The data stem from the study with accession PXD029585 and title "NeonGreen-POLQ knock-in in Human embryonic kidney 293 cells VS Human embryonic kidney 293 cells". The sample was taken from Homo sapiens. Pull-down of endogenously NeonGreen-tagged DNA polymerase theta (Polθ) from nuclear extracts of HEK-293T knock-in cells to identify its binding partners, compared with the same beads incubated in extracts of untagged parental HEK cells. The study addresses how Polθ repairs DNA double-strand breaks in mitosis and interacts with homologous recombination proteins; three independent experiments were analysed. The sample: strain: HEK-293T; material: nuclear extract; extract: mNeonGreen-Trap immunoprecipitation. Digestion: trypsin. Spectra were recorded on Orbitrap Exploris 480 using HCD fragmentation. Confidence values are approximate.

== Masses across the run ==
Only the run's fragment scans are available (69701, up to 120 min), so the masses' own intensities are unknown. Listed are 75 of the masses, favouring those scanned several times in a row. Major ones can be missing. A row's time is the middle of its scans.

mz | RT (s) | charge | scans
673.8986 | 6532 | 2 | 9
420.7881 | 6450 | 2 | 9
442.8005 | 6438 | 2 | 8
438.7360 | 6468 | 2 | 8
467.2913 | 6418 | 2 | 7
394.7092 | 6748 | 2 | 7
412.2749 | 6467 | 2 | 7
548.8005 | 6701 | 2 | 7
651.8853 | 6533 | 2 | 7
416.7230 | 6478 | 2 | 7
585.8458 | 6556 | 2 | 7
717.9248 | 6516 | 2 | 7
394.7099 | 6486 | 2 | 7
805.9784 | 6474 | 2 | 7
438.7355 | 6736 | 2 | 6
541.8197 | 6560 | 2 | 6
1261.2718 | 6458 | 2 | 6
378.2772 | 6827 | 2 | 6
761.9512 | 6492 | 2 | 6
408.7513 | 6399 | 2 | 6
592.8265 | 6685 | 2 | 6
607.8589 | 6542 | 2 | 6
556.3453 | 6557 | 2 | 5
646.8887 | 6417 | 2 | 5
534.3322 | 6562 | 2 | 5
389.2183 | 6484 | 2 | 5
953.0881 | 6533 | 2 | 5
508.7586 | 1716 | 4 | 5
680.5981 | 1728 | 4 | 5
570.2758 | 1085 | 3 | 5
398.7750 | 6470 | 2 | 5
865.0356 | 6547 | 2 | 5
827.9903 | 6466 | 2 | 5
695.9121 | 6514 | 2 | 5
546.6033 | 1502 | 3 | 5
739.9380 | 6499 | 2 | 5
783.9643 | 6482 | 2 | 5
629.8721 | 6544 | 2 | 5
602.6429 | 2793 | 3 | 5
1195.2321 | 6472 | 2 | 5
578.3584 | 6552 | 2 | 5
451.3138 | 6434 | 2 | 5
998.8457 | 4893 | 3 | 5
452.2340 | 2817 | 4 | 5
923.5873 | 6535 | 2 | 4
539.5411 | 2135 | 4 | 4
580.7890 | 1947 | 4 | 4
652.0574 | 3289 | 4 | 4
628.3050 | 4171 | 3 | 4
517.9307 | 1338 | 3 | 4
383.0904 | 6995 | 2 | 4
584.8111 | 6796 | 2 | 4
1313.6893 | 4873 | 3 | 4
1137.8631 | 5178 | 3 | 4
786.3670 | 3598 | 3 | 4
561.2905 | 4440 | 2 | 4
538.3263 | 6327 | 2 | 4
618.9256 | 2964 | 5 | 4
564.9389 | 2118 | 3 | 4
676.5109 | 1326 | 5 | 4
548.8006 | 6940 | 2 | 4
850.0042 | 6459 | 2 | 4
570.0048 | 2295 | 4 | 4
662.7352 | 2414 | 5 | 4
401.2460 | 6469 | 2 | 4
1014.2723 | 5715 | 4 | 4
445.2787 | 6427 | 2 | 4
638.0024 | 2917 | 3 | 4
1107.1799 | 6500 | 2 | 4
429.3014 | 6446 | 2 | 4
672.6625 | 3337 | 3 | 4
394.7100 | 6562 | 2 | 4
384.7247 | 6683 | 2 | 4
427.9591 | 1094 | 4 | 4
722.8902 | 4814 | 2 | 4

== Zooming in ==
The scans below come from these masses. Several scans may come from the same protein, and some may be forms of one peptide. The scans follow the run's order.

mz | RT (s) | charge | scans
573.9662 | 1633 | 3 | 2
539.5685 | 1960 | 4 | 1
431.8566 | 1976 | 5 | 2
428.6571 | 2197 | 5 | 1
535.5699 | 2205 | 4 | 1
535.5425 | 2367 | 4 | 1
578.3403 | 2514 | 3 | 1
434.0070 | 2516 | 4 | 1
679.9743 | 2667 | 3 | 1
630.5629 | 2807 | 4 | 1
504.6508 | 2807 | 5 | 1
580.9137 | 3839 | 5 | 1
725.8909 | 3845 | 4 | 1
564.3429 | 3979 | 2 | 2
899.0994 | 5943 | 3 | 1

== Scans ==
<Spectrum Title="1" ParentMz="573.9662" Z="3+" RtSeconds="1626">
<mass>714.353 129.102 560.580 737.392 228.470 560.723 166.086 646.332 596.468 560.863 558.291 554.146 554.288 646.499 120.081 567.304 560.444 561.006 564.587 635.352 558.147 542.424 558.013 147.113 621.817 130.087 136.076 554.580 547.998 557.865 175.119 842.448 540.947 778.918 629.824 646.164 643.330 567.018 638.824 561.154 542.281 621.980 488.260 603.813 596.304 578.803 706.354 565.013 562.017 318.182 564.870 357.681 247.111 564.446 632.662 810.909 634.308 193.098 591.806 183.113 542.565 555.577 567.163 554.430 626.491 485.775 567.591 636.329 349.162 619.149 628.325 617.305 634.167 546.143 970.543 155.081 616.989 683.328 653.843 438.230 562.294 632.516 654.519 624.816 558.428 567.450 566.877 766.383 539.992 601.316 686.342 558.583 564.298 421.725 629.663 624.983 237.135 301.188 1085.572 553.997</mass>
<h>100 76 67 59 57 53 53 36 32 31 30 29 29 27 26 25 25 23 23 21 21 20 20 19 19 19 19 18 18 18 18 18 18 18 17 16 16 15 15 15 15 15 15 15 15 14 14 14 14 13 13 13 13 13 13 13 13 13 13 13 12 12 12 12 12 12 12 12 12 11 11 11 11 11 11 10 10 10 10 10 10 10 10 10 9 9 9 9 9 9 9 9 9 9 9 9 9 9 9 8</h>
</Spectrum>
Interpretation: VM[Oxidation]GFLADKKPEQGQR
Probability: 99%
From: Cleavage and polyadenylation specificity factor subunit 3 (CPSF3, Q9UKF6)
Ions assigned: 120.081 = imm(F) | 175.119 = y1 | 183.113 = b2-CH4SO | 247.111 = b2 | 318.182 = int. GFL | 357.681 = y6 2+ | 421.725 = y7 2+ | 485.775 = y8 2+ | 488.260 = y4 | 540.947 = y14 3+ | 578.803 = y10 2+ | 617.305 = y5 | 635.352 = y11 2+ | 714.353 = y6 | 737.392 = y13 2+ | 778.918 = y14-CH4SO 2+ | 810.909 = y14 2+ | 842.448 = y7 | 970.543 = y8 | 1085.572 = y9

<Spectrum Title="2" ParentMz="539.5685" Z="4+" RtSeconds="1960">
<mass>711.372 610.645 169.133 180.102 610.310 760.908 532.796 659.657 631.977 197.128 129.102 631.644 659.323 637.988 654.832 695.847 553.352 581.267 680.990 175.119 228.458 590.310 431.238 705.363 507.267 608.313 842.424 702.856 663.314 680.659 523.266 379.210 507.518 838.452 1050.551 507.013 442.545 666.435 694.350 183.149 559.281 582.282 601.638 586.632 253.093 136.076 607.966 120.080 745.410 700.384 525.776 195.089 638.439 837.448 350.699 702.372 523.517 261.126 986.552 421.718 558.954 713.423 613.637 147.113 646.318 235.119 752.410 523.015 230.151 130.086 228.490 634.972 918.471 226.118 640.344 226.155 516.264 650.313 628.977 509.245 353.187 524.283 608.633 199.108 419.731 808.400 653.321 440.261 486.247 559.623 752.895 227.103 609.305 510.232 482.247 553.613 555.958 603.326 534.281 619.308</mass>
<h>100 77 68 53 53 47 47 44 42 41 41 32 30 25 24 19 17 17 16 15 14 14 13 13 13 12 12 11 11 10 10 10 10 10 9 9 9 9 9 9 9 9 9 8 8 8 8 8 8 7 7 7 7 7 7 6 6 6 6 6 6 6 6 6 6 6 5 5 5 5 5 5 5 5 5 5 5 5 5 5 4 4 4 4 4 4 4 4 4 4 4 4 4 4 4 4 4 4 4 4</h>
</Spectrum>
Interpretation: VRVPTIPITKPHTM[Oxidation]KPAPR
Probability: 90%
From: Lysine-specific demethylase 2A (KDM2A, Q9Y2K7)
Ions assigned: 120.080 = b2-NH3 2+ | 175.119 = y1 | 440.261 = y4 | 525.776 = y9 2+ | 553.352 = b5 | 640.344 = y11 2+ | 666.435 = b6 | 713.423 = y13-CH4SO 2+ | 745.410 = y13 2+ | 986.552 = y9-CH4SO | 1050.551 = y9

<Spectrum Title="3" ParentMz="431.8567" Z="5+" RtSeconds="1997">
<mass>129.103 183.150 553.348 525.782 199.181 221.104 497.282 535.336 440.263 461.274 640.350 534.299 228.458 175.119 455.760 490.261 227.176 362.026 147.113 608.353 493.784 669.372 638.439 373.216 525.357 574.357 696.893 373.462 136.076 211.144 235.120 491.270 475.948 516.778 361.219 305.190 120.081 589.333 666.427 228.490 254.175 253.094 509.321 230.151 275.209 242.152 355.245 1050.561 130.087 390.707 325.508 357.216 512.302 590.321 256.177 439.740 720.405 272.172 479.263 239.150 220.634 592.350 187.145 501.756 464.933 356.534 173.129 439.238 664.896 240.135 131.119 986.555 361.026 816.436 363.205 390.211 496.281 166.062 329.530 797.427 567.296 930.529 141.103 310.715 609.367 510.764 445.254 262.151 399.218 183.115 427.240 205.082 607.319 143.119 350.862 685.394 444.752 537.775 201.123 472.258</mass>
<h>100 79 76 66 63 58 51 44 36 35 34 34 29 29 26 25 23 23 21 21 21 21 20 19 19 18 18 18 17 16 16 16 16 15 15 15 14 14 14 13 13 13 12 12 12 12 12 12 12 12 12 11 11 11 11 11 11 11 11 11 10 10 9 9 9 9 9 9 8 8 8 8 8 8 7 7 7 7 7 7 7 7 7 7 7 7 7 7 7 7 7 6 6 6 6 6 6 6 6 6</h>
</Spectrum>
The same neutral mass as scan 2, in a different charge state. Shared peaks include that scan's b5, b6, y1, y4, y9, y9 2+ and y11 2+.
Interpretation: VRVPTIPITKPHTM[Oxidation]KPAPR
Probability: 99%
From: Lysine-specific demethylase 2A (KDM2A, Q9Y2K7)
Ions assigned: 175.119 = y1 | 220.634 = y4 2+ | 239.150 = b2-NH3 | 256.177 = b2 | 272.172 = y2 | 350.862 = y9 3+ | 355.245 = b3 | 427.240 = y11 3+ | 440.263 = y4 | 464.933 = y12 3+ | 493.784 = y9-CH4SO 2+ | 497.282 = y13 3+ | 516.778 = y9-H2O 2+ | 525.782 = y9 2+ | 535.336 = b5-H2O | 553.348 = b5 | 608.353 = y11-CH4SO 2+ | 638.439 = a6 | 640.350 = y11 2+ | 664.896 = y12-CH4SO 2+ | 666.427 = b6 | 696.893 = y12 2+ | 816.436 = y7 | 986.555 = y9-CH4SO | 1050.561 = y9
Probably co-isolated: LLHDLQIGEKK, 3+, precursor 431.92. Ions: 147.113 = y1 | 227.176 = b2 | 275.209 = y2 | 461.274 = y4 | 479.263 = b4 | 574.357 = y5 | 592.350 = b5 | 720.405 = b6 | 930.529 = y8

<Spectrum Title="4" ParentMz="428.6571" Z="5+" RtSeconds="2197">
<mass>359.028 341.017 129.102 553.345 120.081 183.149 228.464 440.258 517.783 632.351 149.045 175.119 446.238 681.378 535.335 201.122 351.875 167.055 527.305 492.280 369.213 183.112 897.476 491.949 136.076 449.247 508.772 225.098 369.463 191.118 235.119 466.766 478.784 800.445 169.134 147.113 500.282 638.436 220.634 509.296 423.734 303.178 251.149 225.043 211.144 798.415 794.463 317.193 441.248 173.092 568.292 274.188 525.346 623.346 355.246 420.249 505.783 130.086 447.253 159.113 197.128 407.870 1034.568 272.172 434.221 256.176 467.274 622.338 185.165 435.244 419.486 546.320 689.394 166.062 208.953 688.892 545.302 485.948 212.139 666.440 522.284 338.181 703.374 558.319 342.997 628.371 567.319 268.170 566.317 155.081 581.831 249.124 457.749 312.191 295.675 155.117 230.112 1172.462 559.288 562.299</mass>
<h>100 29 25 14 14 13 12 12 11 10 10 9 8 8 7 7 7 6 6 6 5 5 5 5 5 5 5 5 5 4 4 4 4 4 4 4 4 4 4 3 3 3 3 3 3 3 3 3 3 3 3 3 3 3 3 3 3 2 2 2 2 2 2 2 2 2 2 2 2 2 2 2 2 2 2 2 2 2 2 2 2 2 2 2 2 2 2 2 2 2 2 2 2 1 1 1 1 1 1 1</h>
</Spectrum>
Compared with scan 2, this peptide measures about 16.00 Da lighter. The peaks in common include that scan's b5, b6, y1 and y4. Shifted by that mass, divided by the ion's charge: that scan's y9 to 1034.568, y9 2+ to 517.783, y11 2+ to 632.351.
Interpretation: VRVPTIPITKPHTMKPAPR
Probability: 99%
From: Lysine-specific demethylase 2A (KDM2A, Q9Y2K7)
Ions assigned: 120.081 = b2-NH3 2+ | 175.119 = y1 | 220.634 = y4 2+ | 256.176 = b2 | 268.170 = b5-H2O 2+ | 272.172 = y2 | 312.191 = int. PTI | 355.246 = b3 | 440.258 = y4 | 491.949 = y13 3+ | 492.280 = y13 3+ isotope | 508.772 = y9-H2O 2+ | 517.783 = y9 2+ | 535.335 = b5-H2O | 553.345 = b5 | 581.831 = y10 2+ | 623.346 = y11-H2O 2+ | 632.351 = y11 2+ | 638.436 = a6 | 666.440 = b6 | 688.892 = y12 2+ | 689.394 = y12 2+ isotope | 800.445 = y7 | 1034.568 = y9
Probably co-isolated: KGIHSSSTVLASVEAAR, 4+, precursor 428.99. Ions: 317.193 = y3 | 446.238 = y4 | 545.302 = y5 | 703.374 = y7 | 798.415 = b8 | 897.476 = b9

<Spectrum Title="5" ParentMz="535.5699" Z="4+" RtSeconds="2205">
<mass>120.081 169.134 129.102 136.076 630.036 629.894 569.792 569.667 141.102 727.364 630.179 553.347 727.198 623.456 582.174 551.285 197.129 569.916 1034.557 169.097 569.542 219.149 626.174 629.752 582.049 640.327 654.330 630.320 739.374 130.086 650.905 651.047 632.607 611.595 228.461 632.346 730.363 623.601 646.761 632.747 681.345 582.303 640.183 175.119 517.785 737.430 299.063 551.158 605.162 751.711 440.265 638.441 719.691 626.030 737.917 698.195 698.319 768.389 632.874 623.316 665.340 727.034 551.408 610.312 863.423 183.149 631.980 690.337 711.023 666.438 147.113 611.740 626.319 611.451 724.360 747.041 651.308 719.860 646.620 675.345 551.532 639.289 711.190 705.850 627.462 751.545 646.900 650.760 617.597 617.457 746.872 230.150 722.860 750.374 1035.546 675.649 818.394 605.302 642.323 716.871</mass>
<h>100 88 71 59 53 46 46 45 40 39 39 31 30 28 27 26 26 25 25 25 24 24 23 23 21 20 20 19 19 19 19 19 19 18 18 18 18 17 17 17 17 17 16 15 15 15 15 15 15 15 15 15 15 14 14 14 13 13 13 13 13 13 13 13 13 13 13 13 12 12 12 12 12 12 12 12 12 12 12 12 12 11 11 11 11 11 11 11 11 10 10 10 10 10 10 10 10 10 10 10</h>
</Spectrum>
The same neutral mass as scan 4, at another charge and at about the same time. Shared peaks include scan 4's b5, b6, y1, y4, y9, y9 2+ and y11 2+.
Interpretation: VRVPTIPITKPHTMKPAPR
Probability: 90%
From: Lysine-specific demethylase 2A (KDM2A, Q9Y2K7)
Ions assigned: 120.081 = b2-NH3 2+ | 175.119 = y1 | 440.265 = y4 | 517.785 = y9 2+ | 553.347 = b5 | 632.346 = y11 2+ | 638.441 = a6 | 666.438 = b6 | 737.430 = y13 2+ | 1034.557 = y9

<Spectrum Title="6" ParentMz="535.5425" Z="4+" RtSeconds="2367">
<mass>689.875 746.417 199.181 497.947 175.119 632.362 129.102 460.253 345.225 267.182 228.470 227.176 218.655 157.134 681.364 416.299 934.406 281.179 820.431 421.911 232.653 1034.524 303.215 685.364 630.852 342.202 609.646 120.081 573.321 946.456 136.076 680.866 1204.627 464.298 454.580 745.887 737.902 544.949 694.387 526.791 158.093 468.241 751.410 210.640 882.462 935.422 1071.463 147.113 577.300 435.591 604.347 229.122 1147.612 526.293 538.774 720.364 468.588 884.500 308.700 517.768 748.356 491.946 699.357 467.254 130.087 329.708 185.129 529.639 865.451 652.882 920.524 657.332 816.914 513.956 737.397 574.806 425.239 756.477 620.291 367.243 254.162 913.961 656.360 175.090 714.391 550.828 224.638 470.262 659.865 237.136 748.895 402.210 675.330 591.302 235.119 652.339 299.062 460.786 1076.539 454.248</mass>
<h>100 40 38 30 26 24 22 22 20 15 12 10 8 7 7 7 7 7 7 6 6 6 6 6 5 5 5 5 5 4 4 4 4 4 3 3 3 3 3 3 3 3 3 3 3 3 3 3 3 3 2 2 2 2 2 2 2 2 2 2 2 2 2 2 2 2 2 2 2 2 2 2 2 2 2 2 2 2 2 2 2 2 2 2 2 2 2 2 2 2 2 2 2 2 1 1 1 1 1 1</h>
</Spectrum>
Interpretation: ALKPPHVILVHGEQNEMAR
Probability: 90%
From: Cleavage and polyadenylation specificity factor subunit 3 (CPSF3, Q9UKF6)
Ions assigned: 157.134 = a2 | 158.093 = y1-NH3 | 175.119 = y1 | 185.129 = b2 | 544.949 = y14 3+ | 577.300 = y15 3+ | 609.646 = y16 3+ | 620.291 = y5 | 652.339 = y17 3+ | 816.914 = y14 2+ | 865.451 = y15 2+ | 913.961 = y16 2+ | 934.406 = y8 | 1071.463 = y9

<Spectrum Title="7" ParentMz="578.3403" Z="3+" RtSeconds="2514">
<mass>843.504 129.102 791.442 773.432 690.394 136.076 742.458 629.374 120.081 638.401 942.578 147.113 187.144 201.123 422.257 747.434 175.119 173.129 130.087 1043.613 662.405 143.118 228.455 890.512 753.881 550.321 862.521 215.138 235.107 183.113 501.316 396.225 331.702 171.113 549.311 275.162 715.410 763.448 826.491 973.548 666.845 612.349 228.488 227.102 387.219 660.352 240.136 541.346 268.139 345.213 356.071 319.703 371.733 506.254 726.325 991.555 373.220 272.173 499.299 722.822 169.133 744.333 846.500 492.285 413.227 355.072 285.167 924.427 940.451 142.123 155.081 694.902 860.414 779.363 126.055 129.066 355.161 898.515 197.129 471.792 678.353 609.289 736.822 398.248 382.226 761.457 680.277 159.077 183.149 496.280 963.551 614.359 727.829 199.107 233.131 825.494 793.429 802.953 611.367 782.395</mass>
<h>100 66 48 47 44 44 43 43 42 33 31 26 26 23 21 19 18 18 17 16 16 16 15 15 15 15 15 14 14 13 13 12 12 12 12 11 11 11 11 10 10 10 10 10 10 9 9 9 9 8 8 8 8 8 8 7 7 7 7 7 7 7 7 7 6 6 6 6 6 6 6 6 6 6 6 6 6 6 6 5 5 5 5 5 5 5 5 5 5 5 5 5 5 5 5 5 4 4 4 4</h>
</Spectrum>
Interpretation: IRGSYLTVTLQRPTK
Probability: 99%
From: Lysine-specific demethylase 2A (KDM2A, Q9Y2K7)
Ions assigned: 129.102 = y1-H2O | 130.087 = y1-NH3 | 136.076 = imm(Y) | 147.113 = y1 | 171.113 = int. PT-CO | 173.129 = int. TV-CO | 183.113 = int. TV-H2O | 187.144 = int. LT-CO | 197.129 = int. LT-H2O | 199.107 = int. PT | 201.123 = int. TV | 215.138 = int. LT | 285.167 = int. QR | 345.213 = y3 | 371.733 = y6 2+ | 387.219 = b7-H2O 2+ | 396.225 = b7 2+ | 398.248 = int. LQR | 422.257 = y7 2+ | 471.792 = y8 2+ | 496.280 = b9 2+ | 499.299 = int. TLQR | 501.316 = y4 | 611.367 = y5-H2O | 612.349 = y5-NH3 | 629.374 = y5 | 690.394 = b6 | 694.902 = b12 2+ | 742.458 = y6 | 763.448 = a7 | 773.432 = b7-H2O | 791.442 = b7 | 825.494 = y7-H2O | 843.504 = y7 | 862.521 = a8 | 890.512 = b8 | 942.578 = y8 | 973.548 = b9-H2O | 991.555 = b9 | 1043.613 = y9

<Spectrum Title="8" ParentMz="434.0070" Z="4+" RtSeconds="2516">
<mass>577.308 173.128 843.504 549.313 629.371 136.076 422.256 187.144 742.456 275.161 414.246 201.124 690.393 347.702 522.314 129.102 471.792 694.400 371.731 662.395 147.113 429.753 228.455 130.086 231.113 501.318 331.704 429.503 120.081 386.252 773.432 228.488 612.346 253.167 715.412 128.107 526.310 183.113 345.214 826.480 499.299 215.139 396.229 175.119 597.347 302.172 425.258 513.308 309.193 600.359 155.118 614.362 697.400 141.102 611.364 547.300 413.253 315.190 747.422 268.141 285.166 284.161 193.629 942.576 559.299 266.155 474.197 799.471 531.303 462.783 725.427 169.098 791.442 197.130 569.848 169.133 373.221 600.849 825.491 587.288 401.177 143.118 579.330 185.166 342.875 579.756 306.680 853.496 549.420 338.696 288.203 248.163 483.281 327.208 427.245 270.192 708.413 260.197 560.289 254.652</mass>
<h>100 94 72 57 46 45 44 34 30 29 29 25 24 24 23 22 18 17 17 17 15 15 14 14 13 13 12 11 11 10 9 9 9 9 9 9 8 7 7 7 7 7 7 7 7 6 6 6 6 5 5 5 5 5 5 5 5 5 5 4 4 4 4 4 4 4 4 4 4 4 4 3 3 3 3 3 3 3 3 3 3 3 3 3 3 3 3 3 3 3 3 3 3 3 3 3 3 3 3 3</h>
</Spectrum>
The same neutral mass as scan 7, in a different charge state and at about the same time. Recurring here: scan 7's y4, y5, y6, y6 2+, y7, y7 2+, y8 and y8 2+.
Interpretation: IRGSYLTVTLQRPTK
Probability: 99%
From: Lysine-specific demethylase 2A (KDM2A, Q9Y2K7)
Ions assigned: 129.102 = y1-H2O | 130.086 = y1-NH3 | 136.076 = imm(Y) | 147.113 = y1 | 173.128 = int. TV-CO | 183.113 = int. TV-H2O | 187.144 = int. LT-CO | 197.130 = int. LT-H2O | 201.124 = int. TV | 215.139 = int. LT | 248.163 = y2 | 253.167 = b2-NH3 | 270.192 = b2 | 284.161 = int. TVT-H2O | 285.166 = int. QR | 302.172 = int. TVT | 306.680 = y5-NH3 2+ | 315.190 = y5 2+ | 345.214 = y3 | 371.731 = y6 2+ | 386.252 = a4 | 413.253 = y7-H2O 2+ | 414.246 = b4 | 422.256 = y7 2+ | 429.503 = p-H2O 4+ | 429.753 = p-NH3 4+ | 462.783 = y8-H2O 2+ | 471.792 = y8 2+ | 499.299 = int. TLQR | 501.318 = y4 | 513.308 = y9-H2O 2+ | 522.314 = y9 2+ | 549.313 = a5 | 559.299 = b5-H2O | 569.848 = y10-H2O 2+ | 577.308 = b5 | 611.364 = y5-H2O | 612.346 = y5-NH3 | 629.371 = y5 | 662.395 = a6 | 690.393 = b6 | 725.427 = y6-NH3 | 742.456 = y6 | 773.432 = b7-H2O | 791.442 = b7 | 825.491 = y7-H2O | 826.480 = y7-NH3 | 843.504 = y7 | 942.576 = y8
Probably co-isolated: QFESLPATHIR, 3+, precursor 433.57. Ions: 175.119 = y1 | 288.203 = y2 | 425.258 = y3 | 526.310 = y4 | 597.347 = y5 | 694.400 = y6

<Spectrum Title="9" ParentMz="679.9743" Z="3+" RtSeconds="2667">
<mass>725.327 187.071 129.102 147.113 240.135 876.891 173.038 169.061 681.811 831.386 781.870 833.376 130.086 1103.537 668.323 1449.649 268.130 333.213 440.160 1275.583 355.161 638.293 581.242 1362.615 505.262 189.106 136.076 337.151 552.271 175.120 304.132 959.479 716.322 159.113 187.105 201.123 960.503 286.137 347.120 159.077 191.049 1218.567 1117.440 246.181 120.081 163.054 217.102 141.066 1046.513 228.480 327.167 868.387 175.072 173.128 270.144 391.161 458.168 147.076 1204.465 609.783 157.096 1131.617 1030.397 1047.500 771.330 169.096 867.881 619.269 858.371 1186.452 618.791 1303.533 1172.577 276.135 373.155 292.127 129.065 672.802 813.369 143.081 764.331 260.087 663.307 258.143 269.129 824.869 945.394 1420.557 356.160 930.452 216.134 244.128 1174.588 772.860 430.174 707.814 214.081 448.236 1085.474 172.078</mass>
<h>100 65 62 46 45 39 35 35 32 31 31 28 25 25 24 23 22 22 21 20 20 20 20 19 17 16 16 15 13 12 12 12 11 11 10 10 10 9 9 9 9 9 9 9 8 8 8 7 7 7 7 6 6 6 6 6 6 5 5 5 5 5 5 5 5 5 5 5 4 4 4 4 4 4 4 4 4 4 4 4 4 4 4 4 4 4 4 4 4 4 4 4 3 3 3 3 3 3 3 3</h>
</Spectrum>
Interpretation: no peptide assigned

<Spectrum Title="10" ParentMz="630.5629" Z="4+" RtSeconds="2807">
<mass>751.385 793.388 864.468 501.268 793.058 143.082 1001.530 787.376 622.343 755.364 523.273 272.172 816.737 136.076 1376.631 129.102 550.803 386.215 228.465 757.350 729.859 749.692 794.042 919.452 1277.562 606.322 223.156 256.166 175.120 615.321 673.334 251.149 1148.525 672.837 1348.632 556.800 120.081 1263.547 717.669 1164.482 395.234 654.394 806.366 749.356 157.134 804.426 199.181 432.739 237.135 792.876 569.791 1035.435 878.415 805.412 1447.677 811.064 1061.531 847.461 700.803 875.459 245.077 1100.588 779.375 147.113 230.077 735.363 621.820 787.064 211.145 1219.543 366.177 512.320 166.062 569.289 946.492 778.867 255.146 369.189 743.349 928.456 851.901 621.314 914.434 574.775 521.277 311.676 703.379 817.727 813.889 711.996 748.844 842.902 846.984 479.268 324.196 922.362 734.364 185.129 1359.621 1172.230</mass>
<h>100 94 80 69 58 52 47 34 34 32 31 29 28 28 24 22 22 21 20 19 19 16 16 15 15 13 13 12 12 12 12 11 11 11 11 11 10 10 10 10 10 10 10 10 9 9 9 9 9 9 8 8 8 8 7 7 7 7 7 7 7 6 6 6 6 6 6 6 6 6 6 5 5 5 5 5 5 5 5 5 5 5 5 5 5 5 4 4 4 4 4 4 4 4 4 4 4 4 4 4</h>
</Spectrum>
Interpretation: AALIREYEDNDEVHIEVHNPR
Probability: 99%
From: Cleavage and polyadenylation specificity factor subunit 3 (CPSF3, Q9UKF6)
Ions assigned: 136.076 = imm(Y) | 143.082 = b2 | 157.134 = int. AL-CO | 175.120 = y1 | 185.129 = int. AL | 223.156 = int. HI-CO | 230.077 = int. DN | 237.135 = int. VH | 245.077 = int. ED | 251.149 = int. HI | 255.146 = y2-NH3 | 256.166 = b3 | 272.172 = y2 | 311.676 = y5 2+ | 366.177 = int. EVH | 369.189 = y3-NH3 | 386.215 = y3 | 432.739 = y7 2+ | 501.268 = y8 2+ | 512.320 = int. LIRE | 523.273 = y4 | 550.803 = y9 2+ | 606.322 = y10-H2O 2+ | 615.321 = y10 2+ | 622.343 = y5 | 654.394 = b6 | 672.837 = y11 2+ | 673.334 = y11 2+ isotope | 717.669 = y17 3+ | 729.859 = y12 2+ | 734.364 = y6-NH3 | 751.385 = y6 | 755.364 = y18 3+ | 778.867 = y13-NH3 2+ | 779.375 = y13-NH3 2+ isotope | 787.376 = y13 2+ | 793.058 = y19 3+ | 793.388 = y19 3+ isotope | 816.737 = y20 3+ | 851.901 = y14 2+ | 864.468 = y7 | 946.492 = b8 | 1001.530 = y8 | 1061.531 = b9 | 1100.588 = y9

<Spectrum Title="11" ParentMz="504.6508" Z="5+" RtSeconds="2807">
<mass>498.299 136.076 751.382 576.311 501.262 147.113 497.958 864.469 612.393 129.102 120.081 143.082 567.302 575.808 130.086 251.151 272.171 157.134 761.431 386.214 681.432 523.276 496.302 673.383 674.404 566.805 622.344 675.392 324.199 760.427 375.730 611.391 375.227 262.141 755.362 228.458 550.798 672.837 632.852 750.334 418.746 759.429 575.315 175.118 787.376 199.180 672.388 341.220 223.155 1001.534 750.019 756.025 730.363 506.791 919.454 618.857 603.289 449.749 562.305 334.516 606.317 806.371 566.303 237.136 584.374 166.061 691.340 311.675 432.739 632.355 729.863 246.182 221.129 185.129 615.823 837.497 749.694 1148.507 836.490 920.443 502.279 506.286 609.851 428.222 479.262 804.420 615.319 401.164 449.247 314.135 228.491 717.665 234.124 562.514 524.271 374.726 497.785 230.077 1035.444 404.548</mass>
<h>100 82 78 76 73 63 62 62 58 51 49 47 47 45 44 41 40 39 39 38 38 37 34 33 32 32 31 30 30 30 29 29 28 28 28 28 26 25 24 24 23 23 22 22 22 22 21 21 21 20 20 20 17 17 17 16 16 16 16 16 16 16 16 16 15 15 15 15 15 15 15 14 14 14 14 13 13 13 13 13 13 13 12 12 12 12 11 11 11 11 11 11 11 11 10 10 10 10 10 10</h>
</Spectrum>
Same neutral mass as scan 10, at another charge and at about the same time. Recurring here: scan 10's y8 2+, y9 2+, y10 2+, y11 2+, y12 2+, y13 2+, y17 3+ and y18 3+.
Interpretation: AALIREYEDNDEVHIEVHNPR
Probability: 99%
From: Cleavage and polyadenylation specificity factor subunit 3 (CPSF3, Q9UKF6)
Ions assigned: 136.076 = imm(Y) | 143.082 = b2 | 175.118 = y1 | 262.141 = y4 2+ | 272.171 = y2 | 311.675 = y5 2+ | 334.516 = y8 3+ | 386.214 = y3 | 432.739 = y7 2+ | 479.262 = int. EVHI | 501.262 = y8 2+ | 523.276 = y4 | 550.798 = y9 2+ | 606.317 = y10-H2O 2+ | 615.319 = y10 2+ | 615.823 = y10 2+ isotope | 622.344 = y5 | 672.837 = y11 2+ | 717.665 = y17 3+ | 729.863 = y12 2+ | 730.363 = y12 2+ isotope | 750.019 = b19 3+ | 751.382 = y6 | 755.362 = y18 3+ | 787.376 = y13 2+ | 864.469 = y7 | 1001.534 = y8

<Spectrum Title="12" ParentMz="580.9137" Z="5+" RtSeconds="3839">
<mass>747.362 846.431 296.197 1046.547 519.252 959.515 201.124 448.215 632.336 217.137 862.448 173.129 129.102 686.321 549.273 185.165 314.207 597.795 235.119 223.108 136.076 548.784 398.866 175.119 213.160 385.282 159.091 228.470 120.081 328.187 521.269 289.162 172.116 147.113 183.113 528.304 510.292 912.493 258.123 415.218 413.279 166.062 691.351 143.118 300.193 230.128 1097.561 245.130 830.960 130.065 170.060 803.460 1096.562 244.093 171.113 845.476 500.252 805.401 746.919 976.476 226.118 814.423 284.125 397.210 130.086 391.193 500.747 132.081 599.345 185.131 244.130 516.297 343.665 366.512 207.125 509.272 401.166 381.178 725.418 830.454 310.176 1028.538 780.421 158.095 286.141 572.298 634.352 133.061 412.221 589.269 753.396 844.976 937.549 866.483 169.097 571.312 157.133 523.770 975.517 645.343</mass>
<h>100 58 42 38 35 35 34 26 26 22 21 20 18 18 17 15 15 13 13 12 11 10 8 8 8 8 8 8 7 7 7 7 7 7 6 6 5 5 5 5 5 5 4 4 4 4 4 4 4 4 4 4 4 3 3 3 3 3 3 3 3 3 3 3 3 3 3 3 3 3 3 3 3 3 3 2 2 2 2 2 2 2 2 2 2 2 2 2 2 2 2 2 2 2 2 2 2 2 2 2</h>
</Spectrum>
Interpretation: WAVGIKDPQIRDLLTPPADKPGQDNR
Probability: 90%
From: Lysine-specific demethylase 2A (KDM2A, Q9Y2K7)
Ions assigned: 158.095 = y1-NH3 | 159.091 = imm(W) | 175.119 = y1 | 230.128 = a2 | 258.123 = b2 | 289.162 = y2 | 343.665 = y6 2+ | 366.512 = y10 3+ | 398.866 = y11 3+ | 500.747 = y9 2+ | 549.273 = y10 2+ | 589.269 = y5 | 597.795 = y11 2+ | 634.352 = b17 3+ | 686.321 = y6 | 746.919 = b13 2+ | 753.396 = b7-NH3 | 803.460 = b14 2+ | 814.423 = y7 | 844.976 = b15-H2O 2+ | 845.476 = b15-NH3 2+

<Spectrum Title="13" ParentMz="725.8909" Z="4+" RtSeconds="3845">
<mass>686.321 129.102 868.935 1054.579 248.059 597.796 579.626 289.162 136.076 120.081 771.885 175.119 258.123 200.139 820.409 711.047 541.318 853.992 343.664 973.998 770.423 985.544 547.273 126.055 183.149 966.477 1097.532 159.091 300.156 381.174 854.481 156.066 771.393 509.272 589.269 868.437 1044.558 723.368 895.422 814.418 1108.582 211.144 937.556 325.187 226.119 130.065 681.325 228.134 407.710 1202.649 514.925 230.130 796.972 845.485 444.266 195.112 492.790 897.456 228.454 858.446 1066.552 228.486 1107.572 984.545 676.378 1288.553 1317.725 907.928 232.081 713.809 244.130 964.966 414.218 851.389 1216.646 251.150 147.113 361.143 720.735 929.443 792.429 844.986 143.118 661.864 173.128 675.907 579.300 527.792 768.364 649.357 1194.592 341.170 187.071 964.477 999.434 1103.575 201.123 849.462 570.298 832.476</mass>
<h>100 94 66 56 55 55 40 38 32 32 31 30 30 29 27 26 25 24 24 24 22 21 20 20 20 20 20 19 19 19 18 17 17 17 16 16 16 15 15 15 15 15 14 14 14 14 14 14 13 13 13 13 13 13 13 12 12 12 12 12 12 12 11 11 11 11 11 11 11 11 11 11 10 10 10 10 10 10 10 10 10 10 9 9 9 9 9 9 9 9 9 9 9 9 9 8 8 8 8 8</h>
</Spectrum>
Same neutral mass as scan 12, at another charge and at about the same time. The peaks in common include scan 12's b2, y1, y2, y5, y6, y6 2+, y7 and y11 2+.
Interpretation: WAVGIKDPQIRDLLTPPADKPGQDNR
Probability: 90%
From: Lysine-specific demethylase 2A (KDM2A, Q9Y2K7)
Ions assigned: 159.091 = imm(W) | 175.119 = y1 | 228.134 = int. AVG | 230.130 = a2 | 258.123 = b2 | 289.162 = y2 | 343.664 = y6 2+ | 381.174 = int. PPAD | 407.710 = y7 2+ | 414.218 = b4 | 509.272 = int. PPADK | 589.269 = y5 | 597.796 = y11 2+ | 686.321 = y6 | 711.047 = y19 3+ | 770.423 = b7 | 814.418 = y7 | 844.986 = b15-H2O 2+ | 845.485 = b15-H2O 2+ isotope | 849.462 = b8-H2O | 929.443 = y8 | 1097.532 = y10 | 1194.592 = y11

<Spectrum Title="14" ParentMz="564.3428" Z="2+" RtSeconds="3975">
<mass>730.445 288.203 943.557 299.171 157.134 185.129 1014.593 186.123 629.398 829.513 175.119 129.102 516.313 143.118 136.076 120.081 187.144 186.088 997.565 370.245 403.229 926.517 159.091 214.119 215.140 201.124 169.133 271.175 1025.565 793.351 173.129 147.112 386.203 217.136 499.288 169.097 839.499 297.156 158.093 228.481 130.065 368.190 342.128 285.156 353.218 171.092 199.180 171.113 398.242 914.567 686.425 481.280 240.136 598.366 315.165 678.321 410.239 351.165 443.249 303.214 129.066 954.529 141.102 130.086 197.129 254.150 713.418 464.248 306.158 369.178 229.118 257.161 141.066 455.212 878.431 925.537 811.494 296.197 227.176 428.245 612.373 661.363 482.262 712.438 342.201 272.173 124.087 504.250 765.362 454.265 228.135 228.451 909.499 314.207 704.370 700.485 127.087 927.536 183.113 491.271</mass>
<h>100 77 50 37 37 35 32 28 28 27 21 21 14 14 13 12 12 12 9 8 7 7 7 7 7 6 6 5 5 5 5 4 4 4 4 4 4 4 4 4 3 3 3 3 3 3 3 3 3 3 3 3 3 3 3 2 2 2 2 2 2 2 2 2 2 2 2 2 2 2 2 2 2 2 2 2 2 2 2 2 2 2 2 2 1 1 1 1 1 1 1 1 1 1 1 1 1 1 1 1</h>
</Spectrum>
Interpretation: IANVTLIDLR
Probability: 99%
From: Lysine-specific demethylase 2A (KDM2A, Q9Y2K7)
Ions assigned: 157.134 = a2 | 158.093 = y1-NH3 | 173.129 = int. VT-CO | 175.119 = y1 | 183.113 = int. VT-H2O | 185.129 = b2 | 186.088 = int. AN | 186.123 = int. NV-CO | 187.144 = int. TL-CO | 197.129 = int. TL-H2O | 199.180 = int. LI-CO | 201.124 = int. VT | 214.119 = int. NV | 215.140 = int. TL | 227.176 = int. LI | 229.118 = int. ID | 271.175 = a3 | 285.156 = int. ANV | 288.203 = y2 | 296.197 = int. VTL-H2O | 297.156 = int. NVT-H2O | 299.171 = b3 | 314.207 = int. VTL | 315.165 = int. NVT | 342.201 = int. LID | 370.245 = a4 | 386.203 = y3-NH3 | 398.242 = b4 | 403.229 = y3 | 443.249 = int. TLID | 481.280 = b5-H2O | 482.262 = b5-NH3 | 499.288 = b5 | 516.313 = y4 | 612.373 = b6 | 629.398 = y5 | 712.438 = y6-H2O | 713.418 = y6-NH3 | 730.445 = y6 | 829.513 = y7 | 943.557 = y8 | 997.565 = y9-NH3 | 1014.593 = y9

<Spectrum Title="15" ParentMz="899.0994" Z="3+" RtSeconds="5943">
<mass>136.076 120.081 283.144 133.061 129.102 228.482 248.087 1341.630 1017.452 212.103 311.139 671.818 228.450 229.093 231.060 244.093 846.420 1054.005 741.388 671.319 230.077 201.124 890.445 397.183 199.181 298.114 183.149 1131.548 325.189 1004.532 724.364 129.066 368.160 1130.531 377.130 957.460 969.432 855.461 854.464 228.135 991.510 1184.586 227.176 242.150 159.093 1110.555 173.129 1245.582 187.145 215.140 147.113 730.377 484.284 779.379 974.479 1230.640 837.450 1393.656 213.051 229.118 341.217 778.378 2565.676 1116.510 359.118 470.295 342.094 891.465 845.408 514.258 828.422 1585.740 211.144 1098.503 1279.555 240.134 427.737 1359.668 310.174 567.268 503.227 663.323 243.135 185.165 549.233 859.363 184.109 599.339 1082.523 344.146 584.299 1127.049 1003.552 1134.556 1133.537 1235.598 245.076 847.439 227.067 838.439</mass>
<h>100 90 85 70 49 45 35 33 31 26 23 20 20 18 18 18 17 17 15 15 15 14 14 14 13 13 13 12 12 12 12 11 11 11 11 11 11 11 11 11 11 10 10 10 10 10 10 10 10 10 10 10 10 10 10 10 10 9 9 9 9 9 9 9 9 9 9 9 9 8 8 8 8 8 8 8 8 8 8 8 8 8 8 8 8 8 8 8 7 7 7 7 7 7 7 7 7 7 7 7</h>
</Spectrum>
Interpretation: FYGYDNVKEYLESLQKELVEDN
Probability: 99%
From: Cell division cycle-associated 7-like protein (CDCA7L, Q96GN5)
Ions assigned: 120.081 = imm(F) | 133.061 = y1 | 136.076 = imm(Y) | 230.077 = y2-H2O | 231.060 = y2-NH3 | 248.087 = y2 | 283.144 = a2 | 311.139 = b2 | 344.146 = int. VED | 359.118 = y3-H2O | 368.160 = b3 | 377.130 = y3 | 470.295 = int. KELV | 846.420 = y7 | 859.363 = b7 | 957.460 = y8-NH3 | 974.479 = y8 | 1054.005 = b17 2+ | 1110.555 = b18 2+ | 1279.555 = b10
Probably co-isolated: NNSVVQVLLAAGADPNLGDDFSSVYK, 3+, precursor 898.46. Ions: 147.113 = y1 | 229.093 = b2 | 310.174 = y2 | 514.258 = b5 | 730.377 = y6 | 741.388 = b7 | 845.408 = y7 | 1017.452 = y9 | 1130.531 = y10 | 1341.630 = y12

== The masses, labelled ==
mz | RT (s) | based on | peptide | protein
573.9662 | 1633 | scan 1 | VM[Oxidation]GFLADKKPEQGQR | CPSF3
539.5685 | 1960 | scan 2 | VRVPTIPITKPHTM[Oxidation]KPAPR | KDM2A
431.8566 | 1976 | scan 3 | VRVPTIPITKPHTM[Oxidation]KPAPR | KDM2A
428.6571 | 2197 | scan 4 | VRVPTIPITKPHTMKPAPR | KDM2A
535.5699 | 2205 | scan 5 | VRVPTIPITKPHTMKPAPR | KDM2A
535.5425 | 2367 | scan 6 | ALKPPHVILVHGEQNEMAR | CPSF3
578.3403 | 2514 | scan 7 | IRGSYLTVTLQRPTK | KDM2A
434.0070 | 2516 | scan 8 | IRGSYLTVTLQRPTK | KDM2A
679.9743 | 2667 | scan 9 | no label | -
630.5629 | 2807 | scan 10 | AALIREYEDNDEVHIEVHNPR | CPSF3
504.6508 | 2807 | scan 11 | AALIREYEDNDEVHIEVHNPR | CPSF3
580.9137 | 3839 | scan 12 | WAVGIKDPQIRDLLTPPADKPGQDNR | KDM2A
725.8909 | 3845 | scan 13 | WAVGIKDPQIRDLLTPPADKPGQDNR | KDM2A
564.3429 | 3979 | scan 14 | IANVTLIDLR | KDM2A
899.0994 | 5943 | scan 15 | FYGYDNVKEYLESLQKELVEDN | CDCA7L

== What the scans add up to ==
- Scans 1, 6, 10 and 11: 3 peptides of Cleavage and polyadenylation specificity factor subunit 3 (CPSF3, Q9UKF6). These scans cover residues 408-426, 429-449 and 466-480 of its 684 residues.
- Scans 2, 3, 4, 5, 7, 8, 12, 13 and 14: 4 peptides of Lysine-specific demethylase 2A (KDM2A, Q9Y2K7). These scans cover residues 530-548, 794-808, 1010-1035 and 1118-1127 of its 1162 residues.